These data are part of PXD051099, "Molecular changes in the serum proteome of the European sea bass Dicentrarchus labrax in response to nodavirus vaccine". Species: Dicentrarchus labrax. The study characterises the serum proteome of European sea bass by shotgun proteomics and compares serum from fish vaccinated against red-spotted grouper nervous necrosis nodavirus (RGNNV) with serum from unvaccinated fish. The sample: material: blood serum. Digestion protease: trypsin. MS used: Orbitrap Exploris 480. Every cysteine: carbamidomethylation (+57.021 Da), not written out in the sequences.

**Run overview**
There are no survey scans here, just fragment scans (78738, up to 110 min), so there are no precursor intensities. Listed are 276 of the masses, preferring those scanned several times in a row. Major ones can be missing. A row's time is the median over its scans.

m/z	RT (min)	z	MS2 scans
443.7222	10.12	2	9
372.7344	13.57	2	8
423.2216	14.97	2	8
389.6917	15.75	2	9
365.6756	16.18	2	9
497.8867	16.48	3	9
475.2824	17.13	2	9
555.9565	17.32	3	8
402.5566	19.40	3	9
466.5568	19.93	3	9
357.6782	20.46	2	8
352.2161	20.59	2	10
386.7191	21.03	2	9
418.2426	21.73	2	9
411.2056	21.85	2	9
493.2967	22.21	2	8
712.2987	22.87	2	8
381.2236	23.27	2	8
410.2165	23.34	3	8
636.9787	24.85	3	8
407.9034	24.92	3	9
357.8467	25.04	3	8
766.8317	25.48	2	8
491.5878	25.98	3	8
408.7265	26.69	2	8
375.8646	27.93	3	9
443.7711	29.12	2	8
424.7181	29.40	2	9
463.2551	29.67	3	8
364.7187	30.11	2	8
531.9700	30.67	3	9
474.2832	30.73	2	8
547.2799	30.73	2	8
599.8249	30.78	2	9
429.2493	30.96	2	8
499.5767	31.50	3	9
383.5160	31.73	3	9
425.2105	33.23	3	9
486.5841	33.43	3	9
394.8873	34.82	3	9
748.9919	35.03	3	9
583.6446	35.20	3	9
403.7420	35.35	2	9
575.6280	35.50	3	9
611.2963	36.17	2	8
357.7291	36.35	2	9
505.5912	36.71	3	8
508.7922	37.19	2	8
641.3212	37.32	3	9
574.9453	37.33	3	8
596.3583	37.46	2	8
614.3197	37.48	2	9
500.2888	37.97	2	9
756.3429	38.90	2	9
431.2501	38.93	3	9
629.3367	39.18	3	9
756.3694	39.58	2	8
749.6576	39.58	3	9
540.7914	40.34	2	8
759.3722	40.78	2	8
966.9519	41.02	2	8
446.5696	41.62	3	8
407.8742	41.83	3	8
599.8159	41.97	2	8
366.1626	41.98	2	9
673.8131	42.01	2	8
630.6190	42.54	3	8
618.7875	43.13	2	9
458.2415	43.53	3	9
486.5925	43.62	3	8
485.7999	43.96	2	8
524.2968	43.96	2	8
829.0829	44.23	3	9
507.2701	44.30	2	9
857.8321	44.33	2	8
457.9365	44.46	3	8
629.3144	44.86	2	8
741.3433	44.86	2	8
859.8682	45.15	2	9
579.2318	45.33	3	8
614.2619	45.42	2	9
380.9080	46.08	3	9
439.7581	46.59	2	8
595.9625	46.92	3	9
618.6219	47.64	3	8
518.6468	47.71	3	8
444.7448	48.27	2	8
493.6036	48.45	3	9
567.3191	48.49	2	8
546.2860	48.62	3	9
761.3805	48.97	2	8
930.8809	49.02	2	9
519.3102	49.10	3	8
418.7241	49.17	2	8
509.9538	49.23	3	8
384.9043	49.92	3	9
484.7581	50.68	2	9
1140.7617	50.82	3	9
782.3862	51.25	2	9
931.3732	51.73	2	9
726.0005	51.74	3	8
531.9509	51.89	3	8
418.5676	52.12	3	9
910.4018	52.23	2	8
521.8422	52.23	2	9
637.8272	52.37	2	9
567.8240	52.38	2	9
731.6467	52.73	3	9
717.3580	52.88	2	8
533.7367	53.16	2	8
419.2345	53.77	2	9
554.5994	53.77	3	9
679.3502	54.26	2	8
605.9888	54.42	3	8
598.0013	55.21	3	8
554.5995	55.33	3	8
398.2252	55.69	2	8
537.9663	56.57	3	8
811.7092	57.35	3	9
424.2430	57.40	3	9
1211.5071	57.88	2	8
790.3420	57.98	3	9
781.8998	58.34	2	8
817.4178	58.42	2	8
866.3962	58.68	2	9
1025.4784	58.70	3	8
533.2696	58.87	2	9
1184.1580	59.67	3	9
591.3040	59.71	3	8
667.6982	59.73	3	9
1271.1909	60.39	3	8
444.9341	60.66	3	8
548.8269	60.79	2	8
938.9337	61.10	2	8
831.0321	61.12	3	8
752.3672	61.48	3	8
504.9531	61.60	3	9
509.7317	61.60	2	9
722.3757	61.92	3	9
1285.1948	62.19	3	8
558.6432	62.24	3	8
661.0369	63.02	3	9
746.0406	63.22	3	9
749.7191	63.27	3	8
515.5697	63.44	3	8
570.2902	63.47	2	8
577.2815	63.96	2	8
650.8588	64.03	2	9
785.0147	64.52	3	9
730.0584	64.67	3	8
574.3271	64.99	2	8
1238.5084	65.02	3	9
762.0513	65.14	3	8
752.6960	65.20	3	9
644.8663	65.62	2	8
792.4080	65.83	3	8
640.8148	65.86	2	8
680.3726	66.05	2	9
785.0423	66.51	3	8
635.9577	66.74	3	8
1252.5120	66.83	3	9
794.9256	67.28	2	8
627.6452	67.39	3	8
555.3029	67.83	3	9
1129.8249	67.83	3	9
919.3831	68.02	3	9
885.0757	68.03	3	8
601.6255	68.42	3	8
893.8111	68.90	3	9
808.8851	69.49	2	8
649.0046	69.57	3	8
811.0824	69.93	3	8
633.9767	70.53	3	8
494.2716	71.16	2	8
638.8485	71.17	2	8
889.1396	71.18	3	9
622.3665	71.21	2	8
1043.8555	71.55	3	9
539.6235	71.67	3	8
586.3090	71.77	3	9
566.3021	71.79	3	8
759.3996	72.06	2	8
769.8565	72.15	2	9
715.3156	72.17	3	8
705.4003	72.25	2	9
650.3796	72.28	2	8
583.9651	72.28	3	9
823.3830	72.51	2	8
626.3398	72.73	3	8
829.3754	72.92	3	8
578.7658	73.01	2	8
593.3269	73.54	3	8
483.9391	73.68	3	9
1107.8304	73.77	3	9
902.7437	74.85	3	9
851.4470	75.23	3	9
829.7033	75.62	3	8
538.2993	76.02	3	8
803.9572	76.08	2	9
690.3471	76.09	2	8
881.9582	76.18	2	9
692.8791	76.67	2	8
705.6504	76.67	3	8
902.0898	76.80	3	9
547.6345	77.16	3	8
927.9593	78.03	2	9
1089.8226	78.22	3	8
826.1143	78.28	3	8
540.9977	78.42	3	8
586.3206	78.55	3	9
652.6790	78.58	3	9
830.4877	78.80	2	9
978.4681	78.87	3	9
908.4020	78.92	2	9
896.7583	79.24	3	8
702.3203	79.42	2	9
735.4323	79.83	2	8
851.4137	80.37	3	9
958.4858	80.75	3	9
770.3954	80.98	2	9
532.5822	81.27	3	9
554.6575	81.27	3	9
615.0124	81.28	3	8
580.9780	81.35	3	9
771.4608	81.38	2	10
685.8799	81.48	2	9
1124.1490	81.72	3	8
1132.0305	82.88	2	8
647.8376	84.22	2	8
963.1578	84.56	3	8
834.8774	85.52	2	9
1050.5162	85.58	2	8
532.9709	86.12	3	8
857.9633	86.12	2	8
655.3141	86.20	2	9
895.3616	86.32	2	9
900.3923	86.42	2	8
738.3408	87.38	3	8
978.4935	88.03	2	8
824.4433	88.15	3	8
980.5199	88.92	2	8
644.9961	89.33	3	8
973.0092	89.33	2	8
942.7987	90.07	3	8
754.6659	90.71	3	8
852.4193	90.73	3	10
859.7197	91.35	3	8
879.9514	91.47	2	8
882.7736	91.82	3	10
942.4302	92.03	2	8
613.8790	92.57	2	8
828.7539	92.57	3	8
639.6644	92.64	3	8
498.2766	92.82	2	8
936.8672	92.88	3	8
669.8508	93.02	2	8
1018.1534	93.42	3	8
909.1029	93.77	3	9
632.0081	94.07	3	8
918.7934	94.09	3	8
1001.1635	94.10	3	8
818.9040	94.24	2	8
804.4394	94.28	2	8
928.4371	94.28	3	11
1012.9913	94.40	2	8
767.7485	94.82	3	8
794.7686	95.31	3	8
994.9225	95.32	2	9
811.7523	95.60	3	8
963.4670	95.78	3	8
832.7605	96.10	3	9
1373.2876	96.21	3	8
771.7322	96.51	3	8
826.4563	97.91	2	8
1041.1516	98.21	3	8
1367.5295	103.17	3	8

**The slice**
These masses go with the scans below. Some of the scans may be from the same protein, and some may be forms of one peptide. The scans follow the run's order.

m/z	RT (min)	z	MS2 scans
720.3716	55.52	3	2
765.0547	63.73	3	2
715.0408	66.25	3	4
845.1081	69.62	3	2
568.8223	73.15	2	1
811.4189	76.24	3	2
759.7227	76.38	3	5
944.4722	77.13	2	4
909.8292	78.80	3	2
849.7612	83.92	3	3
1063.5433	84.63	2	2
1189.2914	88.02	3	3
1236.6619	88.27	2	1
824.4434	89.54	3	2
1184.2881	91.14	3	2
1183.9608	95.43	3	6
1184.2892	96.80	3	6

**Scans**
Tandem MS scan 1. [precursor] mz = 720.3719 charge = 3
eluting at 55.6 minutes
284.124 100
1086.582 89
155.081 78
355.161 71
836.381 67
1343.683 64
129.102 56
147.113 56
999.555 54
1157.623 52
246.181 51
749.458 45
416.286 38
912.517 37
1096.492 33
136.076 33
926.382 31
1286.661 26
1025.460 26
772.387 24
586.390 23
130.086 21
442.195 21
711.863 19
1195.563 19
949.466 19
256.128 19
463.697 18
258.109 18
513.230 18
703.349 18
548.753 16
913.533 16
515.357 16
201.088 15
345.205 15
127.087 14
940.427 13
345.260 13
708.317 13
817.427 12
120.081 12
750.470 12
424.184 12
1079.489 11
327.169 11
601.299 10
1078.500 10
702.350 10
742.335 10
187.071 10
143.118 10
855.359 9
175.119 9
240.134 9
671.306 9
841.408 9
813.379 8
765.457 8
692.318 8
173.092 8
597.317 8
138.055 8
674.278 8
Best hit: QKILDALQGNEIGATM[Oxidation]DPTK - fairly confident, 90%
From: Vitellogenin domain-containing protein (apobb.1, A0A8C4GX89)
Matched peaks:
836.381,y(8)
129.102,y(1)-H2O
147.113,y(1)
772.387,y(8)-CH4SO
130.086,y(1)-NH3
949.466,y(9)
708.317,y(6)
120.081,b(2)-H2O^2
1078.500,y(10)
240.134,b(2)-NH3
765.457,b(7)-NH3
597.317,b(11)-NH3^2

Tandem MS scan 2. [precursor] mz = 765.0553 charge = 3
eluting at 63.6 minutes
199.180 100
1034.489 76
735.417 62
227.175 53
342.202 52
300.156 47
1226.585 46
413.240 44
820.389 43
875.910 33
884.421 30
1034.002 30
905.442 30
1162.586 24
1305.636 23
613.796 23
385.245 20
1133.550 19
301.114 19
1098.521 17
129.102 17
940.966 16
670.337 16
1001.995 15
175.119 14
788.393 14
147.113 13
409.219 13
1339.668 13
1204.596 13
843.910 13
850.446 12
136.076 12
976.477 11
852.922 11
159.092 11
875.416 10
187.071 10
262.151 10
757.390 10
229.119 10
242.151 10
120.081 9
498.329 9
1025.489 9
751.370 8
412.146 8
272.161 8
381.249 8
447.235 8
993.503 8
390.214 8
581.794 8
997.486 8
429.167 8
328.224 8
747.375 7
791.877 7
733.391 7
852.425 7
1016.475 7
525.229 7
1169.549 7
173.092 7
Best hit: ILDALQGNEIGATM[Oxidation]DPTKFSR - confident, 99%
From: Vitellogenin domain-containing protein (apobb.1, A0A8C4GX89)
Matched peaks:
199.180,a(2)
735.417,y(6)
227.175,b(2)
342.202,b(3)
300.156,int LDA
1226.585,y(11)
413.240,b(4)
820.389,y(15)^2
875.910,y(16)-NH3^2
884.421,y(16)^2
1034.002,y(19)^2
1162.586,y(11)-CH4SO
613.796,y(11)^2
385.245,a(4)
301.114,int GNE
1098.521,y(9)
940.966,y(17)^2
670.337,y(12)^2
1001.995,y(19)-CH4SO^2
175.119,y(1)
788.393,y(15)-CH4SO^2
409.219,y(3)
1339.668,y(12)
850.446,y(7)
976.477,y(18)^2
852.922,y(16)-CH4SO^2 iso1
875.416,y(16)-H2O^2
187.071,int DA
262.151,y(2)
229.119,int LD
242.151,int LQ
120.081,imm. F
1025.489,y(19)-NH3^2
581.794,y(11)-CH4SO^2
997.486,y(8)
791.877,y(14)^2
852.425,y(16)-CH4SO^2
173.092,int AT

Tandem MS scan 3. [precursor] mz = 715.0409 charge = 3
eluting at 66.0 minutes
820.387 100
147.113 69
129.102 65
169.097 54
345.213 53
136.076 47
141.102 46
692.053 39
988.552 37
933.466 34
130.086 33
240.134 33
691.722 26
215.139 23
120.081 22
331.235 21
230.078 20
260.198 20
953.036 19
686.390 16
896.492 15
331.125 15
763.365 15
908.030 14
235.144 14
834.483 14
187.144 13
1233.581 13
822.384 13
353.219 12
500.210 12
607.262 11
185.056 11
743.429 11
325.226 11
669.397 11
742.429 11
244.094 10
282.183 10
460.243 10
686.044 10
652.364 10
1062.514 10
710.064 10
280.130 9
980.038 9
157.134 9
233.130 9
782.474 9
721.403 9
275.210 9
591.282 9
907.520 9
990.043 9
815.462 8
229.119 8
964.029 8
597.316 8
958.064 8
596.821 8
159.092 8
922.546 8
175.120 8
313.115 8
Against scan 1, the neutral mass is about 15.99 Da lighter. Shared peaks include scan 1's y(1). Moved by the same mass: scan 1's y(8) to 820.387, y(9) to 933.466, y(10) to 1062.514.
Best hit: QKILDALQGNEIGATMDPTK - confident, 99%
From: Vitellogenin domain-containing protein (apobb.1, A0A8C4GX89)
Matched peaks:
820.387,y(8)
147.113,y(1)
129.102,y(1)-H2O
345.213,y(3)
933.466,y(9)
130.086,y(1)-NH3
240.134,b(2)-NH3
120.081,b(2)-H2O^2
763.365,y(7)
1233.581,y(12)
822.384,y(16)-NH3^2
353.219,b(3)-NH3
669.397,b(6)
460.243,y(4)
652.364,b(6)-NH3
1062.514,y(10)
782.474,b(7)
591.282,y(5)
597.316,b(11)-NH3^2
596.821,b(11)-H2O^2

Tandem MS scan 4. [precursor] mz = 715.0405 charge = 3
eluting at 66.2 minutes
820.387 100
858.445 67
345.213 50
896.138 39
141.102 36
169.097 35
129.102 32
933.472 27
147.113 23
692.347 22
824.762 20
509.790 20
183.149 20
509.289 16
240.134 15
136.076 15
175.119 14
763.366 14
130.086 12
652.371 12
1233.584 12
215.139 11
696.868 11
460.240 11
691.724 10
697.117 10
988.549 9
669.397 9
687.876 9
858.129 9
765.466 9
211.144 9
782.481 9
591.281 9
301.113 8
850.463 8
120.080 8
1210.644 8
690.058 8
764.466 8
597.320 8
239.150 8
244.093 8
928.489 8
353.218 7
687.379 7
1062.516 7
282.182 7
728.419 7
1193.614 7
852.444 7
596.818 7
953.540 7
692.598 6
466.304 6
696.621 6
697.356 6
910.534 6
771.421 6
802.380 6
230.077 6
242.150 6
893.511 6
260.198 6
Same precursor as scan 3 and at about the same time. The peaks in common include scan 3's y(3), y(4), y(5), y(7), y(8), y(9), y(10) and y(12).
Best hit: QKILDALQGNEIGATMDPTK - confident, 99%
From: Vitellogenin domain-containing protein (apobb.1, A0A8C4GX89)
Matched peaks:
820.387,y(8)
345.213,y(3)
129.102,y(1)-H2O
933.472,y(9)
147.113,y(1)
240.134,b(2)-NH3
763.366,y(7)
130.086,y(1)-NH3
652.371,b(6)-NH3
1233.584,y(12)
460.240,y(4)
669.397,b(6)
782.481,b(7)
591.281,y(5)
301.113,int GNE
120.080,b(2)-H2O^2
1210.644,b(11)
764.466,b(7)-H2O
597.320,b(11)-H2O^2 iso1
239.150,b(2)-H2O
244.093,int NE
353.218,b(3)-NH3
1062.516,y(10)
1193.614,b(11)-NH3
596.818,b(11)-H2O^2
466.304,b(4)-NH3
910.534,b(8)
802.380,y(8)-H2O
242.150,int LQ
893.511,b(8)-NH3

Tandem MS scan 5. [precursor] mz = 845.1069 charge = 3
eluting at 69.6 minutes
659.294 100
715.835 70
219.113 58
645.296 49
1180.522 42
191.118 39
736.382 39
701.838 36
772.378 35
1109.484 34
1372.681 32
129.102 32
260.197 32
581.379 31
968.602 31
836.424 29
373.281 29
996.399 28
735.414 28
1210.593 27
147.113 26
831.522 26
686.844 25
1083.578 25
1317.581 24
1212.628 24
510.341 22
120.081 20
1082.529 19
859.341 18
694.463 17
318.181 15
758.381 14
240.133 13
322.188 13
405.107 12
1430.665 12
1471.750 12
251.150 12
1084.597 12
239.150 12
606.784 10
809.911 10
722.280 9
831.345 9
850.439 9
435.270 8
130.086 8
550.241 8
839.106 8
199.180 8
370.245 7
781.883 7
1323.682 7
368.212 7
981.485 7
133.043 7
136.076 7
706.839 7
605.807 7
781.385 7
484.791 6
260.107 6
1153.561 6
Against scan 3, this peptide measures about 390.20 Da heavier. Moved by the same mass: that scan's y(3) to 735.414 (y(6) here), y(4) to 850.439 (y(7) here), y(5) to 981.485 (y(8) here), y(7) to 1153.561 (y(10) here), y(8) to 1210.593 (y(11) here).
Best hit: QKILDALQGNEIGATMDPTKFSR - fairly confident, 90%
From: Vitellogenin domain-containing protein (apobb.1, A0A8C4GX89)
Matched peaks:
735.414,y(6)
1210.593,y(11)
120.081,b(2)-H2O^2
1082.529,y(9)
240.133,b(2)-NH3
239.150,b(2)-H2O
850.439,y(7)
839.106,precursor-H2O^3
370.245,b(3)
1323.682,y(12)
368.212,y(6)^2
981.485,y(8)
605.807,y(11)^2
1153.561,y(10)

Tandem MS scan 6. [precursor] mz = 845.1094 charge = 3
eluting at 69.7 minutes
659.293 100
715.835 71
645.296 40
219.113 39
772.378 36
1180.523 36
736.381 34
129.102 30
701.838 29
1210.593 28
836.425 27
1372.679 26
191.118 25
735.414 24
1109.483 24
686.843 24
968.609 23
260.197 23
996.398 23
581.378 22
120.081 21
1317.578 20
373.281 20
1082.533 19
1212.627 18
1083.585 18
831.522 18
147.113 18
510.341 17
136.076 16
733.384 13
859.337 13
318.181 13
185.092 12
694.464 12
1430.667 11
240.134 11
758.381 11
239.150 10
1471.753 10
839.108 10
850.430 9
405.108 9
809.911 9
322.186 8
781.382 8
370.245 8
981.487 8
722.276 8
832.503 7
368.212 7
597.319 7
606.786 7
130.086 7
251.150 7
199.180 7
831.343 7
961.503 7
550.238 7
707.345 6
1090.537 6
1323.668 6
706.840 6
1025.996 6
Same precursor as scan 5 and at about the same time. The peaks in common include that scan's b(3), y(6), y(6)^2, y(7), y(8), y(9), y(11) and y(12).
Best hit: QKILDALQGNEIGATMDPTKFSR - fairly confident, 90%
From: Vitellogenin domain-containing protein (apobb.1, A0A8C4GX89)
Matched peaks:
1210.593,y(11)
735.414,y(6)
120.081,b(2)-H2O^2
1082.533,y(9)
240.134,b(2)-NH3
239.150,b(2)-H2O
839.108,precursor-H2O^3
850.430,y(7)
370.245,b(3)
981.487,y(8)
368.212,y(6)^2
597.319,b(11)-NH3^2
1323.668,y(12)
1025.996,y(19)^2

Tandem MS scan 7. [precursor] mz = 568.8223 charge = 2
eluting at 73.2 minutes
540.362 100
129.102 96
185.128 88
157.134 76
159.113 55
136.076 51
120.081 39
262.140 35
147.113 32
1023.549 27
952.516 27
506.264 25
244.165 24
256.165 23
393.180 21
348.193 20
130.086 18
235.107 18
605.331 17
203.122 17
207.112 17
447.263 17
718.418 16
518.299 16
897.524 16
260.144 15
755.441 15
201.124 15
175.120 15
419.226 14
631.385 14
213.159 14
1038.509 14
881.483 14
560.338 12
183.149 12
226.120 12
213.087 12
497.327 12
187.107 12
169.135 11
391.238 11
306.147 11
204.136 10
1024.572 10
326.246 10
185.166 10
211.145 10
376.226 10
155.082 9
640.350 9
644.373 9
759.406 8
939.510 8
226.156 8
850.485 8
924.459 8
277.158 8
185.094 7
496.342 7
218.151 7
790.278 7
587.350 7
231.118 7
Best hit: IAAYLVLMKD - confident, 99%
From: Vitellogenin domain-containing protein (apobb.1, A0A8C4GX89)
Matched peaks:
185.128,b(2)
157.134,a(2)
136.076,imm. Y
262.140,y(2)
1023.549,y(9)
952.516,y(8)
506.264,y(4)
256.165,b(3)
393.180,y(3)
348.193,int AYL
605.331,y(5)
447.263,int AYLV
718.418,y(6)
419.226,b(4)
631.385,b(6)
881.483,y(7)
306.147,int AAY
326.246,int LVL

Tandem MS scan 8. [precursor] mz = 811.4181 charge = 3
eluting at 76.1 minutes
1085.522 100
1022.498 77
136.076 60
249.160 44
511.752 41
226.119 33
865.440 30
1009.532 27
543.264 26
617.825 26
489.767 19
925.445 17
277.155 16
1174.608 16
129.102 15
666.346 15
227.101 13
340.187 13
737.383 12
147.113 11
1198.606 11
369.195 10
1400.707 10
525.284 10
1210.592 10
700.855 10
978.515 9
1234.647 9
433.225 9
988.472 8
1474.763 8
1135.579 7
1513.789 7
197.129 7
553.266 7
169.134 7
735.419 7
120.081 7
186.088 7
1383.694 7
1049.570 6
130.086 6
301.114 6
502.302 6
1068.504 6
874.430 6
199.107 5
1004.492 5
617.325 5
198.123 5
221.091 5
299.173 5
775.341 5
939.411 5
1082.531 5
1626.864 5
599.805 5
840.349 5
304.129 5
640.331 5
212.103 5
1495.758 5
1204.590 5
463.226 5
Best hit: PQPTELAQLANALPNEQDQQVK - confident, 99%
From: Vitellogenin domain-containing protein (apobb.1, A0A8C4GX89)
Matched peaks:
1085.522,y(9)
226.119,b(2)
865.440,b(8)
543.264,y(9)^2
129.102,y(1)-H2O
666.346,b(6)
737.383,b(7)
147.113,y(1)
1198.606,y(10)
978.515,b(9)
1234.647,b(12)
988.472,y(8)
553.266,b(5)
1383.694,y(12)
1049.570,b(10)
130.086,y(1)-NH3
502.302,y(4)
1068.504,y(9)-NH3
874.430,y(7)
617.325,y(5)
198.123,a(2)
299.173,int LAN
599.805,y(10)^2
640.331,int PTELAQ

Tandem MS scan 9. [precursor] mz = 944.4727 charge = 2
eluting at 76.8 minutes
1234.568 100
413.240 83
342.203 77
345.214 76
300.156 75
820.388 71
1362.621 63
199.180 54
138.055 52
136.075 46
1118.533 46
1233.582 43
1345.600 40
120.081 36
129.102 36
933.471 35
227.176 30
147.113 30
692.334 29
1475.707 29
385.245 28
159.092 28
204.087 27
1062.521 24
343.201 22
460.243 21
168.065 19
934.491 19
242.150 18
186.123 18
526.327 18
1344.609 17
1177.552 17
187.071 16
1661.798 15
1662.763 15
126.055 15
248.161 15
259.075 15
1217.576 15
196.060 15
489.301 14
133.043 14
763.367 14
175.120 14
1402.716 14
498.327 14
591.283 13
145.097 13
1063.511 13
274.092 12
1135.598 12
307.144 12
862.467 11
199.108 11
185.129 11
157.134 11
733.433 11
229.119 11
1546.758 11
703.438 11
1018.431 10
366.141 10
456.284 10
Compared with scan 4, the neutral mass is about 255.17 Da lighter. Recurring here: that scan's y(1), y(3), y(4), y(5), y(7), y(8), y(9) and y(10).
Best hit: ILDALQGN[Deamidated]EIGATMDPTK - fairly confident, 95%
From: Vitellogenin domain-containing protein (apobb.1, A0A8C4GX89)
Matched peaks:
1234.568,y(12)
413.240,b(4)
342.203,b(3)
345.214,y(3)
300.156,int LDA
820.388,y(8)
1362.621,y(13)
199.180,a(2)
1345.600,y(13)-NH3
129.102,y(1)-H2O
933.471,y(9)
227.176,b(2)
147.113,y(1)
692.334,y(6)
1475.707,y(14)
385.245,a(4)
1062.521,y(10)
343.201,int IGAT
460.243,y(4)
242.150,int LQ
526.327,b(5)
1344.609,y(13)-H2O
1177.552,y(11)
187.071,int DA
248.161,y(2)
763.367,y(7)
498.327,a(5)
591.283,y(5)
199.108,int PT
185.129,int AL
157.134,int AL-CO
229.119,int LD
1546.758,y(15)

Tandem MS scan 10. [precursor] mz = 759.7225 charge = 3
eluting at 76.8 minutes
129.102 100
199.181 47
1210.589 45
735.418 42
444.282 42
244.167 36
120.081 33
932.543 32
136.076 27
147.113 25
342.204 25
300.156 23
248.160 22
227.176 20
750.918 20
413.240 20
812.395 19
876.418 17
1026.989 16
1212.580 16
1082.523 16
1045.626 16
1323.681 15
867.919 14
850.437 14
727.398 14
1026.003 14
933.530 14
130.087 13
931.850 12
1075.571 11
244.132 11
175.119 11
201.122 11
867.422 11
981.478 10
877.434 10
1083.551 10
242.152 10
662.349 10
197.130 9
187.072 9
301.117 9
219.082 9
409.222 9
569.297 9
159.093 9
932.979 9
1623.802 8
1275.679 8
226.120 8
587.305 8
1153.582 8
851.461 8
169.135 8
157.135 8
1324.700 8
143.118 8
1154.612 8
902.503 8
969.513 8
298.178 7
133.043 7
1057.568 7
Compared with scan 2, the neutral mass is about 16.00 Da lighter. The peaks in common include that scan's b(2), b(3), b(4), y(1), y(3), y(6) and y(7). Moved by the same mass, divided by the ion's charge: that scan's y(8) to 981.478, y(9) to 1082.523, y(11) to 1210.589, y(12) to 1323.681, y(12)^2 to 662.349.
Best hit: ILDALQGNEIGATMDPTKFSR - confident, 99%
From: Vitellogenin domain-containing protein (apobb.1, A0A8C4GX89)
Matched peaks:
199.181,a(2)
1210.589,y(11)
735.418,y(6)
120.081,imm. F
342.204,b(3)
300.156,int LDA
227.176,b(2)
413.240,b(4)
812.395,y(15)^2
876.418,y(16)^2
1082.523,y(9)
1323.681,y(12)
867.919,y(16)-NH3^2
850.437,y(7)
1026.003,y(19)^2
175.119,y(1)
867.422,y(16)-H2O^2
981.478,y(8)
242.152,int IGA
662.349,y(12)^2
301.117,int GNE
409.222,y(3)
932.979,y(17)^2
1623.802,y(15)
1153.582,y(10)

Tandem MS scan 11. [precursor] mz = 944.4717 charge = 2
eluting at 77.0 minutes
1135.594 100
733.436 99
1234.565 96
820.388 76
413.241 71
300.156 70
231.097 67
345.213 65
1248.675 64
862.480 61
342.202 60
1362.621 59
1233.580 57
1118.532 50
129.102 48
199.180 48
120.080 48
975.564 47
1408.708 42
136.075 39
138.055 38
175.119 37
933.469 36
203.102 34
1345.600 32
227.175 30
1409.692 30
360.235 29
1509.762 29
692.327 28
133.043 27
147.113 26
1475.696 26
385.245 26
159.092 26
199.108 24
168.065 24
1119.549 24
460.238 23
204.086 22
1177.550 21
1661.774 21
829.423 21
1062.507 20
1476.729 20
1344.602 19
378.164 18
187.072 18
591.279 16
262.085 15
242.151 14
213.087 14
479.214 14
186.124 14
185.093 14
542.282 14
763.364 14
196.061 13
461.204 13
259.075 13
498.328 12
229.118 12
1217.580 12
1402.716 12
Same precursor as scan 9 and at about the same time. The peaks in common include that scan's y(7), y(8), y(9), y(10), y(11), y(12), y(13) and y(14).
Best hit: ILDALQGN[Deamidated]EIGATMDPTK - fairly confident, 95%
From: Vitellogenin domain-containing protein (apobb.1, A0A8C4GX89)
Matched peaks:
1234.565,y(12)
820.388,y(8)
413.241,b(4)
300.156,int LDA
345.213,y(3)
342.202,b(3)
1362.621,y(13)
129.102,y(1)-H2O
199.180,a(2)
933.469,y(9)
1345.600,y(13)-NH3
227.175,b(2)
692.327,y(6)
147.113,y(1)
1475.696,y(14)
385.245,a(4)
460.238,y(4)
1177.550,y(11)
1661.774,y(16)
1062.507,y(10)
1344.602,y(13)-H2O
591.279,y(5)
242.151,int IGA
763.364,y(7)

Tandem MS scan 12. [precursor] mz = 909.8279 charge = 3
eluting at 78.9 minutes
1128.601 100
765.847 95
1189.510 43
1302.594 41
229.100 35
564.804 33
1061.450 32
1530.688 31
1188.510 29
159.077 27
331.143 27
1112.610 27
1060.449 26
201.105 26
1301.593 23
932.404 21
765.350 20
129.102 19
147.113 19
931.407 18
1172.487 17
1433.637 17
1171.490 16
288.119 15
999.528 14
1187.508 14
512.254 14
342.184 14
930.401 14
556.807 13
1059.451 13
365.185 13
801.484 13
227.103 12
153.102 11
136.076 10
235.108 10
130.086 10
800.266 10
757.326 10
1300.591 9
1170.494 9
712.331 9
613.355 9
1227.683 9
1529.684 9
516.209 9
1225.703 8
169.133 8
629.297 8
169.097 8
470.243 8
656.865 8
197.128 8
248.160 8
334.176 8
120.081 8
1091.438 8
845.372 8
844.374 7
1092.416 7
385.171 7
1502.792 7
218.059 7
Best hit: SFVISHITNILSSTVPETQELRQK - fairly confident, 90%
From: Vitellogenin domain-containing protein (apobb.1, A0A8C4GX89)
Matched peaks:
1128.601,y(9)
564.804,y(9)^2
1112.610,b(10)
129.102,y(1)-H2O
147.113,y(1)
999.528,b(9)
556.807,b(10)^2
235.108,b(2)
130.086,y(1)-NH3
613.355,b(11)^2
1227.683,y(10)
1225.703,b(11)
656.865,b(12)^2
334.176,b(3)
120.081,imm. F
1502.792,y(13)
Probable co-eluting peptide: TGEPMLQESMAEFSMK, 2+, precursor 908.40. Ions: b(2) 159.077, b(3) 288.119, y(3) 365.185, b(4) 385.171, y(4) 512.254, b(5) 516.209, b(6) 629.297, y(6) 712.331, y(8) 930.401, y(9) 1059.451, y(10) 1187.508, y(11) 1300.591

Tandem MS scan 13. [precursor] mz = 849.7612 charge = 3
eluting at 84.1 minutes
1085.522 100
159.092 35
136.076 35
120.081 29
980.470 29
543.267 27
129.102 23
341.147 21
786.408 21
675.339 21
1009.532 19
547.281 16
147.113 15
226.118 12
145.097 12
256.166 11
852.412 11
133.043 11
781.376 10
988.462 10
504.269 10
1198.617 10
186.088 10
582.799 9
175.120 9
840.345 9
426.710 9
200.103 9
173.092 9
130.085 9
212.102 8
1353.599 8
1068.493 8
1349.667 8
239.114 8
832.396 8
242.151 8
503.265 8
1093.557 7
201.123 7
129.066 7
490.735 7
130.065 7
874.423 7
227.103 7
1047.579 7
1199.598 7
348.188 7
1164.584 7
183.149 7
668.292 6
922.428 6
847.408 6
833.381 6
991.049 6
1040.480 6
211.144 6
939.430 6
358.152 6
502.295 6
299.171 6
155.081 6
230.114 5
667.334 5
Relative to scan 8, the neutral mass is about 115.03 Da heavier. Recurring here: scan 8's y(1), y(4), y(7), y(8), y(9), y(9)^2 and y(10). Shifted by that mass: scan 8's b(2) to 341.147 (b(3) here), b(5) to 668.292 (b(6) here), b(6) to 781.376 (b(7) here), b(7) to 852.412 (b(8) here), b(8) to 980.470 (b(9) here).
Best hit: DPQPTELAQLANALPNEQDQQVK - confident, 98%
From: Vitellogenin domain-containing protein (apobb.1, A0A8C4GX89)
Matched peaks:
1085.522,y(9)
980.470,b(9)
543.267,y(9)^2
129.102,y(1)-H2O
341.147,b(3)
147.113,y(1)
852.412,b(8)
781.376,b(7)
988.462,y(8)
1198.617,y(10)
130.085,y(1)-NH3
1068.493,y(9)-NH3
1349.667,b(13)
1093.557,b(10)
874.423,y(7)
1164.584,b(11)
668.292,b(6)
502.295,y(4)
299.171,int LAN

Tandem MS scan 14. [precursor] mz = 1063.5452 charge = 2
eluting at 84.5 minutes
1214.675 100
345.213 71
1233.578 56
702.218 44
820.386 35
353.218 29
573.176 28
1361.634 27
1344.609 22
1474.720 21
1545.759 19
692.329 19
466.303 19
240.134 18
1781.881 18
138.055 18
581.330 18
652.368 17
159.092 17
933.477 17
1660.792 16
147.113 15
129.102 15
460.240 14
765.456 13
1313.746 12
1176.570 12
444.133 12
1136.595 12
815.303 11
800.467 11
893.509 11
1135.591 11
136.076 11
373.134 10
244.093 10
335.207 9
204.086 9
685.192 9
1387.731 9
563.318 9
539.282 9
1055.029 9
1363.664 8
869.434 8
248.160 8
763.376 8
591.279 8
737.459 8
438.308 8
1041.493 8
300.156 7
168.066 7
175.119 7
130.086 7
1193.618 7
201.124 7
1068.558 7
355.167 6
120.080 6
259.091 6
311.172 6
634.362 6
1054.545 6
Compared with scan 4, the neutral mass is about 17.02 Da lighter. Recurring here: that scan's y(1), y(3), y(4), y(5), y(8), y(9) and y(12). Moved by the same mass: scan 4's b(6) to 652.368, b(7) to 765.456, b(8) to 893.509, b(11) to 1193.618.
Best hit: [Gln->pyro-Glu]-QKILDALQGNEIGATMDPTK - confident, 99%
From: Vitellogenin domain-containing protein (apobb.1, A0A8C4GX89)
Matched peaks:
345.213,y(3)
1233.578,y(12)
820.386,y(8)
353.218,b(3)
1361.634,y(13)
1344.609,y(13)-NH3
1474.720,y(14)
1545.759,y(15)
692.329,y(6)
466.303,b(4)
240.134,b(2)
1781.881,b(17)
581.330,b(5)
652.368,b(6)
933.477,y(9)
1660.792,y(16)
147.113,y(1)
129.102,y(1)-H2O
460.240,y(4)
765.456,b(7)
893.509,b(8)
244.093,int NE
335.207,b(3)-H2O
563.318,b(5)-H2O
1055.029,precursor-NH3^2
248.160,y(2)
591.279,y(5)
737.459,a(7)
438.308,a(4)
300.156,int LDA
130.086,y(1)-NH3
1193.618,b(11)
634.362,b(6)-H2O
1054.545,precursor-H2O^2

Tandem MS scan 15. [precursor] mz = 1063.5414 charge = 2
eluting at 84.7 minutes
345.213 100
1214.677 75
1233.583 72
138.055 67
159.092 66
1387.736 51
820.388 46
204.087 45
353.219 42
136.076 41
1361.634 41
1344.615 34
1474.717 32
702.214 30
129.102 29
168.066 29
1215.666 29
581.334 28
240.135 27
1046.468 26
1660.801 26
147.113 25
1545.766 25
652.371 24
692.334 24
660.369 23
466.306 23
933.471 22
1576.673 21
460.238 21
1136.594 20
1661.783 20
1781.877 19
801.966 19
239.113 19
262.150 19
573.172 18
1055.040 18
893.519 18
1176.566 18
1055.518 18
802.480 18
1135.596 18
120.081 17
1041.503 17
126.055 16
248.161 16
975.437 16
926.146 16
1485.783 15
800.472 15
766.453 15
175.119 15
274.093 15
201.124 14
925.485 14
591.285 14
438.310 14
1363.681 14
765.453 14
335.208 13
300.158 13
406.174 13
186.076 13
Same precursor as scan 14 and at about the same time. The peaks in common include scan 14's y(6), y(8), y(9), y(12), y(13), y(14), y(15) and y(16).
Best hit: [Gln->pyro-Glu]-QKILDALQGNEIGATMDPTK - confident, 99%
From: Vitellogenin domain-containing protein (apobb.1, A0A8C4GX89)
Matched peaks:
345.213,y(3)
1233.583,y(12)
820.388,y(8)
353.219,b(3)
1361.634,y(13)
1344.615,y(13)-NH3
1474.717,y(14)
129.102,y(1)-H2O
581.334,b(5)
240.135,b(2)
1660.801,y(16)
147.113,y(1)
1545.766,y(15)
652.371,b(6)
692.334,y(6)
466.306,b(4)
933.471,y(9)
460.238,y(4)
1781.877,b(17)
1055.040,precursor-NH3^2
893.519,b(8)
1176.566,y(11)
248.161,y(2)
591.285,y(5)
438.310,a(4)
765.453,b(7)
335.208,b(3)-H2O
300.158,int LDA

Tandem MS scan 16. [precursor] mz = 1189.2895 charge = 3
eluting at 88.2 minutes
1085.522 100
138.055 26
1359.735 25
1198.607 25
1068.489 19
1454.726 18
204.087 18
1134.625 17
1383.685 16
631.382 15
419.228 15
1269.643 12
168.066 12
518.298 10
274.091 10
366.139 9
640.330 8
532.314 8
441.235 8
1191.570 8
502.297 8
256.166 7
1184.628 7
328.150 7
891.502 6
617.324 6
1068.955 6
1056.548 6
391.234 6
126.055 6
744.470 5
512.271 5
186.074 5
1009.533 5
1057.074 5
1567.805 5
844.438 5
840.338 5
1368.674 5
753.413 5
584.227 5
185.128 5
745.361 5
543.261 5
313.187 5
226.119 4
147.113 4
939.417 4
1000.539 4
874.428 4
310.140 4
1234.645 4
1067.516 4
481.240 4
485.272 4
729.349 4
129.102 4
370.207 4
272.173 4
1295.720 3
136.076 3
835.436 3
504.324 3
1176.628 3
Relative to scan 13, this peptide measures about 1018.58 Da heavier. Shared peaks include scan 13's y(1), y(4), y(7), y(9), y(9)^2 and y(10). Shifted by that mass: scan 13's b(3) to 1359.735 (b(12) here).
Best hit: IAAYLVLM[Oxidation]KDPQPTELAQLANALPNEQDQQVK - confident, 99%
From: Vitellogenin domain-containing protein (apobb.1, A0A8C4GX89)
Matched peaks:
1085.522,y(9)
1359.735,b(12)
1198.607,y(10)
1068.489,y(9)-NH3
1454.726,y(13)
1134.625,b(10)
1383.685,y(12)
631.382,b(6)
419.228,b(4)
1269.643,y(11)
640.330,int PTELAQ
532.314,b(5)
441.235,int PTEL
502.297,y(4)
256.166,b(3)
1184.628,b(22)^2
328.150,int PTE
891.502,b(8)
617.324,y(5)
391.234,a(4)
744.470,b(7)
512.271,int PTELA
1567.805,y(14)
584.227,int PNEQD
185.128,b(2)
543.261,y(9)^2
313.187,int LAQ
226.119,int PQ
147.113,y(1)
874.428,y(7)
310.140,int PTE-H2O
1067.516,y(9)-H2O
485.272,y(4)-NH3
129.102,y(1)-H2O
370.207,int LANA
136.076,imm. Y
835.436,b(15)-NH3^2

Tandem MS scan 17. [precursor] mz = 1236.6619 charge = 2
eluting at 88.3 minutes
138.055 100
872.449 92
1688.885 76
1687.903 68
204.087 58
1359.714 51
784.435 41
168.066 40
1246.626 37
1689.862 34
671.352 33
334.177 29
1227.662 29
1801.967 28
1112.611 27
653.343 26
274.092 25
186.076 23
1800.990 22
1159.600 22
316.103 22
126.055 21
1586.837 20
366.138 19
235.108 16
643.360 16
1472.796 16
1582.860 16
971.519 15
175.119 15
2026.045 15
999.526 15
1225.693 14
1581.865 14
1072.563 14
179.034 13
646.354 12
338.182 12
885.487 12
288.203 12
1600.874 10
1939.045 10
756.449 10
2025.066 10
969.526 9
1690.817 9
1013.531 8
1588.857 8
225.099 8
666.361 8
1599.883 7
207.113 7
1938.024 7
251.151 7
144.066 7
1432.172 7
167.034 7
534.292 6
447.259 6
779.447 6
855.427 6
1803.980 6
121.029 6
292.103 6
Best hit: SFVISHITNILSSTVPETQELR at M+1 - confident, 99%
From: Vitellogenin domain-containing protein (apobb.1, A0A8C4GX89)
Matched peaks:
872.449,y(7)
1687.903,y(15)
1359.714,y(12)
784.435,b(7)
1246.626,y(11)
671.352,b(6)
334.177,b(3)
1227.662,precursor-NH3^2
1112.611,b(10)
653.343,b(6)-H2O
1800.990,y(16)
1159.600,y(10)
1586.837,y(14)
235.108,b(2)
643.360,a(6)
1472.796,y(13)
1582.860,b(15)-NH3
971.519,y(8)
175.119,y(1)
999.526,b(9)
1225.693,b(11)
1581.865,b(15)-H2O
1072.563,y(9)
646.354,y(5)
338.182,int ISH
885.487,b(8)
288.203,y(2)
1600.874,b(15) iso1
2025.066,y(18)
969.526,y(17)^2
225.099,int SH
1599.883,b(15)
207.113,a(2)
1938.024,y(17)
251.151,int HI
534.292,b(5)
447.259,b(4)
855.427,y(7)-NH3

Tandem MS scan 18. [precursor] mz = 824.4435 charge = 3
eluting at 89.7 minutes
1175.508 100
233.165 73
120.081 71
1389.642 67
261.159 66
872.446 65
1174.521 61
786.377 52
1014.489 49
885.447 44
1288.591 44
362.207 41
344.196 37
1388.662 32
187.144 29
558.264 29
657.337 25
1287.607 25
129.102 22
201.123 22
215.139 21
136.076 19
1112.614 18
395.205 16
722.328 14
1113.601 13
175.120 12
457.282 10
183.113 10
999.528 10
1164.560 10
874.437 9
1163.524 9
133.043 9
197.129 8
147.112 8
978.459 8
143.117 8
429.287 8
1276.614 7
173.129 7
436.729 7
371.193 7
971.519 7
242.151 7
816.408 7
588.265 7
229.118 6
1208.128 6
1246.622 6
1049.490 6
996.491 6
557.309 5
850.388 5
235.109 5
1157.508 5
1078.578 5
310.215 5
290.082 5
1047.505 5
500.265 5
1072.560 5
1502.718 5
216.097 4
Compared with scan 12, this peptide measures about 256.15 Da lighter. Recurring here: scan 12's b(2), b(9) and b(10). Moved by the same mass, divided by the ion's charge: scan 12's y(9) to 872.446 (y(7) here), y(9)^2 to 436.729 (y(7)^2 here), y(10) to 971.519 (y(8) here), y(13) to 1246.622 (y(11) here).
Best hit: SFVISHITNILSSTVPETQELR - fairly confident, 90%
From: Vitellogenin domain-containing protein (apobb.1, A0A8C4GX89)
Matched peaks:
120.081,imm. F
872.446,y(7)
1112.614,b(10)
175.120,y(1)
999.528,b(9)
436.729,y(7)^2
971.519,y(8)
1246.622,y(11)
235.109,b(2)
500.265,b(9)^2
1072.560,y(9)
Probable co-eluting peptide: FLTLCEVEVYGYR, 2+, precursor 824.91. Ions: b(2) 261.159, b(3) 362.207, y(3) 395.205, y(5) 657.337, y(6) 786.377, y(7) 885.447, y(8) 1014.489, y(9) 1174.521, y(10) 1287.607, y(11) 1388.662

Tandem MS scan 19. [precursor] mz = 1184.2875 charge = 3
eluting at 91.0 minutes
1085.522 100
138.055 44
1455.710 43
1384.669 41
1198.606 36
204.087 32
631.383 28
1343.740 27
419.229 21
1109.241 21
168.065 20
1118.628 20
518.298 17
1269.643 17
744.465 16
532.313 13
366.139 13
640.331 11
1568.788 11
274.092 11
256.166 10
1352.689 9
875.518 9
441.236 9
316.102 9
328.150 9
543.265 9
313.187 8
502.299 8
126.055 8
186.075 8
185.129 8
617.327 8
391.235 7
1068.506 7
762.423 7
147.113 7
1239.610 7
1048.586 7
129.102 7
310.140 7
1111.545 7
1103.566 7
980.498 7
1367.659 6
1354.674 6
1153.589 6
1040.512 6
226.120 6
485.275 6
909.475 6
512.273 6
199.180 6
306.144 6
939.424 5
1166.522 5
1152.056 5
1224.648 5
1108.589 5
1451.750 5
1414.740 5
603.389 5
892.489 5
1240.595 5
Against scan 16, the neutral mass is about 15.01 Da lighter. The peaks in common include that scan's b(7), y(1), y(4), y(5), y(9), y(9)^2, y(10) and y(11).
Best hit: IAAYLVLMKDPQPTELAQLAN[Deamidated]ALPNEQDQQVK - confident, 99%
From: Vitellogenin domain-containing protein (apobb.1, A0A8C4GX89)
Matched peaks:
1085.522,y(9)
1455.710,y(13)
1384.669,y(12)
1198.606,y(10)
631.383,b(6)
1343.740,b(12)
419.229,b(4)
1118.628,b(10)
1269.643,y(11)
744.465,b(7)
532.313,b(5)
640.331,int PTELAQ
1568.788,y(14)
256.166,b(3)
441.236,int PTEL
328.150,int PTE
543.265,y(9)^2
313.187,int LAQ
502.299,y(4)
185.129,b(2)
617.327,y(5)
391.235,a(4)
1068.506,y(9)-NH3
762.423,b(14)-H2O^2
147.113,y(1)
1048.586,b(19)^2
129.102,y(1)-H2O
310.140,int PTE-H2O
226.120,int PQ
485.275,y(4)-NH3
512.273,int PTELA
306.144,int AAY
603.389,a(6)
892.489,b(16)^2

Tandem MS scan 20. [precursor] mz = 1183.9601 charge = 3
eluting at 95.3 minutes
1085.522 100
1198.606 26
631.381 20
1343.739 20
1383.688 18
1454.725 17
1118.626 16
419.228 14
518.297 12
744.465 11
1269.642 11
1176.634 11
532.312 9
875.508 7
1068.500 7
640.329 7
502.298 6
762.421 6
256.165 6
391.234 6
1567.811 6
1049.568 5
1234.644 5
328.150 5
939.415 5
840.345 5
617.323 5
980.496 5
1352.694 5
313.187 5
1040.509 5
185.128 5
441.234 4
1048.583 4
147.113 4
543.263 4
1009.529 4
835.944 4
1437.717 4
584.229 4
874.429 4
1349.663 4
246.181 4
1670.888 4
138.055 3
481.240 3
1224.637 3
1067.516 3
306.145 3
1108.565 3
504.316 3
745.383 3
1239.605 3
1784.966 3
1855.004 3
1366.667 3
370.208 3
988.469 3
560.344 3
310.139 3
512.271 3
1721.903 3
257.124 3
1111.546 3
Compared with scan 19, this peptide measures about 0.98 Da lighter. Shared peaks include that scan's b(19)^2, y(1), y(4), y(5), y(9), y(9)^2, y(10) and y(11). Moved by the same mass: that scan's y(12) to 1383.688, y(13) to 1454.725, y(14) to 1567.811.
Best hit: IAAYLVLMKDPQPTELAQLANALPNEQDQQVK - confident, 99%
From: Vitellogenin domain-containing protein (apobb.1, A0A8C4GX89)
Matched peaks:
1085.522,y(9)
1198.606,y(10)
631.381,b(6)
1343.739,b(12)
1383.688,y(12)
1454.725,y(13)
1118.626,b(10)
419.228,b(4)
744.465,b(7)
1269.642,y(11)
1176.634,b(22)^2
532.312,b(5)
875.508,b(8)
1068.500,y(9)-NH3
640.329,int PTELAQ
502.298,y(4)
762.421,b(14)-H2O^2
256.165,b(3)
391.234,a(4)
1567.811,y(14)
328.150,int PTE
617.323,y(5)
313.187,int LAQ
185.128,b(2)
441.234,int PTEL
1048.583,b(19)^2
147.113,y(1)
543.263,y(9)^2
835.944,b(15)^2
584.229,int PNEQD
874.429,y(7)
246.181,y(2)
1670.888,b(15)
1067.516,y(9)-H2O
306.145,int AAY
504.316,a(5)
745.383,y(6)
1855.004,b(17)
1366.667,y(12)-NH3
370.208,int LANA
988.469,y(8)
310.139,int PTE-H2O
512.271,int PTELA
257.124,int QQ

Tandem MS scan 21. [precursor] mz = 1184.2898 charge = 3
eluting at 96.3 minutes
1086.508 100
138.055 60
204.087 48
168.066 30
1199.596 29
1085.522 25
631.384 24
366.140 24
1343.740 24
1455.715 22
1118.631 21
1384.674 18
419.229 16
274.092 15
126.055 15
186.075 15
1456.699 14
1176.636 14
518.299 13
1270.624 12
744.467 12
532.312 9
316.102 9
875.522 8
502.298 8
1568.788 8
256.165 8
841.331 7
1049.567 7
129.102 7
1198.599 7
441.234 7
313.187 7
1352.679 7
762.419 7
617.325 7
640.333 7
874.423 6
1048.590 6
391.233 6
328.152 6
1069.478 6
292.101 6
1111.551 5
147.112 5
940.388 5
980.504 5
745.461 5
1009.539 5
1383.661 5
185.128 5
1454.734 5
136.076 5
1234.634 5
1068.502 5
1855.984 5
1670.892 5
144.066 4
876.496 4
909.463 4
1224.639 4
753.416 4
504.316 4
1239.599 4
The same precursor as scan 19, but 5 min later. A modification may sit on another residue here, which would move the fragments between the two sites. Recurring here: scan 19's b(12), b(19)^2, y(1), y(4), y(5), y(12), y(13) and y(14).
Best hit: IAAYLVLMKDPQPTELAQLANALPN[Deamidated]EQDQQVK - fairly confident, 90%; or IAAYLVLMKDPQPTELAQLANALPNEQ[Deamidated]DQQVK - doubtful, 5%
From: Vitellogenin domain-containing protein (apobb.1, A0A8C4GX89)
Matched peaks, assuming the first:
1086.508,y(9)
1199.596,y(10)
631.384,b(6)
1343.740,b(12)
1455.715,y(13)
1118.631,b(10)
1384.674,y(12)
419.229,b(4)
1176.636,b(22)^2
1270.624,y(11)
744.467,b(7)
532.312,b(5)
875.522,b(8)
502.298,y(4)
1568.788,y(14)
256.165,b(3)
129.102,y(1)-H2O
441.234,int PTEL
313.187,int LAQ
762.419,b(14)-H2O^2
617.325,y(5)
640.333,int PTELAQ
874.423,y(7)
1048.590,b(19)^2
391.233,a(4)
328.152,int PTE
1069.478,y(9)-NH3
147.112,y(1)
185.128,b(2)
136.076,imm. Y
1068.502,y(9)-H2O
1670.892,b(15)
504.316,a(5)

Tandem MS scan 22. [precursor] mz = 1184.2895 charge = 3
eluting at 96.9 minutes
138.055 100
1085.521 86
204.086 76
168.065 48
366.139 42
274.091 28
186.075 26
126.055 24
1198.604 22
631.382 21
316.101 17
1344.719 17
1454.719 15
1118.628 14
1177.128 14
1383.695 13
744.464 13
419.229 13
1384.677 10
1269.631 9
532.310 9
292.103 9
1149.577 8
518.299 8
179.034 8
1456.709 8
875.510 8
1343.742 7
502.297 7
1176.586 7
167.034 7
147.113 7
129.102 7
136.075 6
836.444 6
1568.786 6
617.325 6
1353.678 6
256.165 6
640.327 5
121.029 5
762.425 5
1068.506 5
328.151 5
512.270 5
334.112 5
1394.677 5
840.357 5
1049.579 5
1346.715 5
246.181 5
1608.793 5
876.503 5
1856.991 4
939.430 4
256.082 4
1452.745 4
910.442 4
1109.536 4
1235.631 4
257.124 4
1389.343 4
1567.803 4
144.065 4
The same precursor as scan 21. A modification may sit on another residue here, which would move the fragments between the two sites. Shared peaks include that scan's b(5), b(6), b(7), b(8), b(10), y(1), y(4) and y(5).
Best hit: IAAYLVLMKDPQ[Deamidated]PTELAQLANALPNEQDQQVK - fairly confident, 85%; or IAAYLVLMKDPQPTELAQ[Deamidated]LANALPNEQDQQVK - doubtful, 5%
From: Vitellogenin domain-containing protein (apobb.1, A0A8C4GX89)
Matched peaks, assuming the first:
1085.521,y(9)
1198.604,y(10)
631.382,b(6)
1344.719,b(12)
1454.719,y(13)
1118.628,b(10)
1177.128,b(22)^2
1383.695,y(12)
744.464,b(7)
419.229,b(4)
1269.631,y(11)
532.310,b(5)
875.510,b(8)
502.297,y(4)
147.113,y(1)
129.102,y(1)-H2O
136.075,imm. Y
836.444,b(15)^2
617.325,y(5)
256.165,b(3)
640.327,int PTELAQ
328.151,int Q[Deamidated]PT
512.270,int PTELA
246.181,y(2)
257.124,int ANA
1567.803,y(14)

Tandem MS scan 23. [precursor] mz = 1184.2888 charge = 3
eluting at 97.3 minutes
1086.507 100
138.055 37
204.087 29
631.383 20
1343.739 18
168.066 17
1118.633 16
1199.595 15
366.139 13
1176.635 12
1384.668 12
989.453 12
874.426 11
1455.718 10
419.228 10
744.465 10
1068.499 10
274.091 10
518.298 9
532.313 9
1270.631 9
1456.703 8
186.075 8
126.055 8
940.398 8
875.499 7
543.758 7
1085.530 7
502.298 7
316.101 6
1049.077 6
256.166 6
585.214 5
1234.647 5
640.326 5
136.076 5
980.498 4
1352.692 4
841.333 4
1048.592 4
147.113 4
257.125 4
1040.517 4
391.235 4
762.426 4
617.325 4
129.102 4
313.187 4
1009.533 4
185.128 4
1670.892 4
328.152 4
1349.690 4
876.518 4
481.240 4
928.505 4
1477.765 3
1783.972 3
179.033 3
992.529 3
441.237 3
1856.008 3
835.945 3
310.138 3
The same precursor as scan 22 and at about the same time. A modification may sit on another residue here, which would move the fragments between the two sites. Recurring here: scan 22's b(5), b(6), b(7), b(8), b(10), y(1), y(4) and y(5).
Best hit: IAAYLVLMKDPQPTELAQLANALPN[Deamidated]EQDQQVK - confident, 98%
From: Vitellogenin domain-containing protein (apobb.1, A0A8C4GX89)
Matched peaks:
1086.507,y(9)
631.383,b(6)
1343.739,b(12)
1118.633,b(10)
1199.595,y(10)
1176.635,b(22)^2
1384.668,y(12)
989.453,y(8)
874.426,y(7)
1455.718,y(13)
419.228,b(4)
744.465,b(7)
1068.499,y(9)-H2O
532.313,b(5)
1270.631,y(11)
875.499,b(8)
543.758,y(9)^2
502.298,y(4)
256.166,b(3)
585.214,int PN[Deamidated]EQD
640.326,int PTELAQ
136.076,imm. Y
147.113,y(1)
257.125,int QQ
391.235,a(4)
762.426,b(14)-H2O^2
617.325,y(5)
129.102,y(1)-H2O
313.187,int LAQ
185.128,b(2)
1670.892,b(15)
328.152,int PTE
1783.972,b(16)
441.237,int PTEL
835.945,b(15)^2
310.138,int PTE-H2O

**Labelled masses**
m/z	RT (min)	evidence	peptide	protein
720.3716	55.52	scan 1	QKILDALQGNEIGATM[Oxidation]DPTK	apobb.1
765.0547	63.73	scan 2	ILDALQGNEIGATM[Oxidation]DPTKFSR	apobb.1
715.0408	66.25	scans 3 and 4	QKILDALQGNEIGATMDPTK	apobb.1
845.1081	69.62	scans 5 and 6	QKILDALQGNEIGATMDPTKFSR	apobb.1
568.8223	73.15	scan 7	IAAYLVLMKD	apobb.1
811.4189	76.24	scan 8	PQPTELAQLANALPNEQDQQVK	apobb.1
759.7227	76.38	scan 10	ILDALQGNEIGATMDPTKFSR	apobb.1
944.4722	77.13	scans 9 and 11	ILDALQGN[Deamidated]EIGATMDPTK	apobb.1
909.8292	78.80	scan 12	SFVISHITNILSSTVPETQELRQK	apobb.1
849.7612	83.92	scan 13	DPQPTELAQLANALPNEQDQQVK	apobb.1
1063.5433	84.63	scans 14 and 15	[Gln->pyro-Glu]-QKILDALQGNEIGATMDPTK	apobb.1
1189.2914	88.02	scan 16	IAAYLVLM[Oxidation]KDPQPTELAQLANALPNEQDQQVK	apobb.1
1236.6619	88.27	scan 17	SFVISHITNILSSTVPETQELR at M+1	apobb.1
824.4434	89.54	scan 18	SFVISHITNILSSTVPETQELR	apobb.1
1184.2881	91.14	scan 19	IAAYLVLMKDPQPTELAQLAN[Deamidated]ALPNEQDQQVK	apobb.1
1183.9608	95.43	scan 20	IAAYLVLMKDPQPTELAQLANALPNEQDQQVK	apobb.1
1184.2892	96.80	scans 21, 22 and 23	IAAYLVLMKDPQPTELAQLANALPN[Deamidated]EQDQQVK	apobb.1

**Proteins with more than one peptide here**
- Scans 1, 2, 3, 4, 5, 6, 7, 8, 9, 10, 11, 12, 13, 14, 15, 16, 17, 18, 19, 20, 21, 22 and 23: 10 peptides of Vitellogenin domain-containing protein (apobb.1, A0A8C4GX89). These scans cover residues 542-618 of its 3807 residues.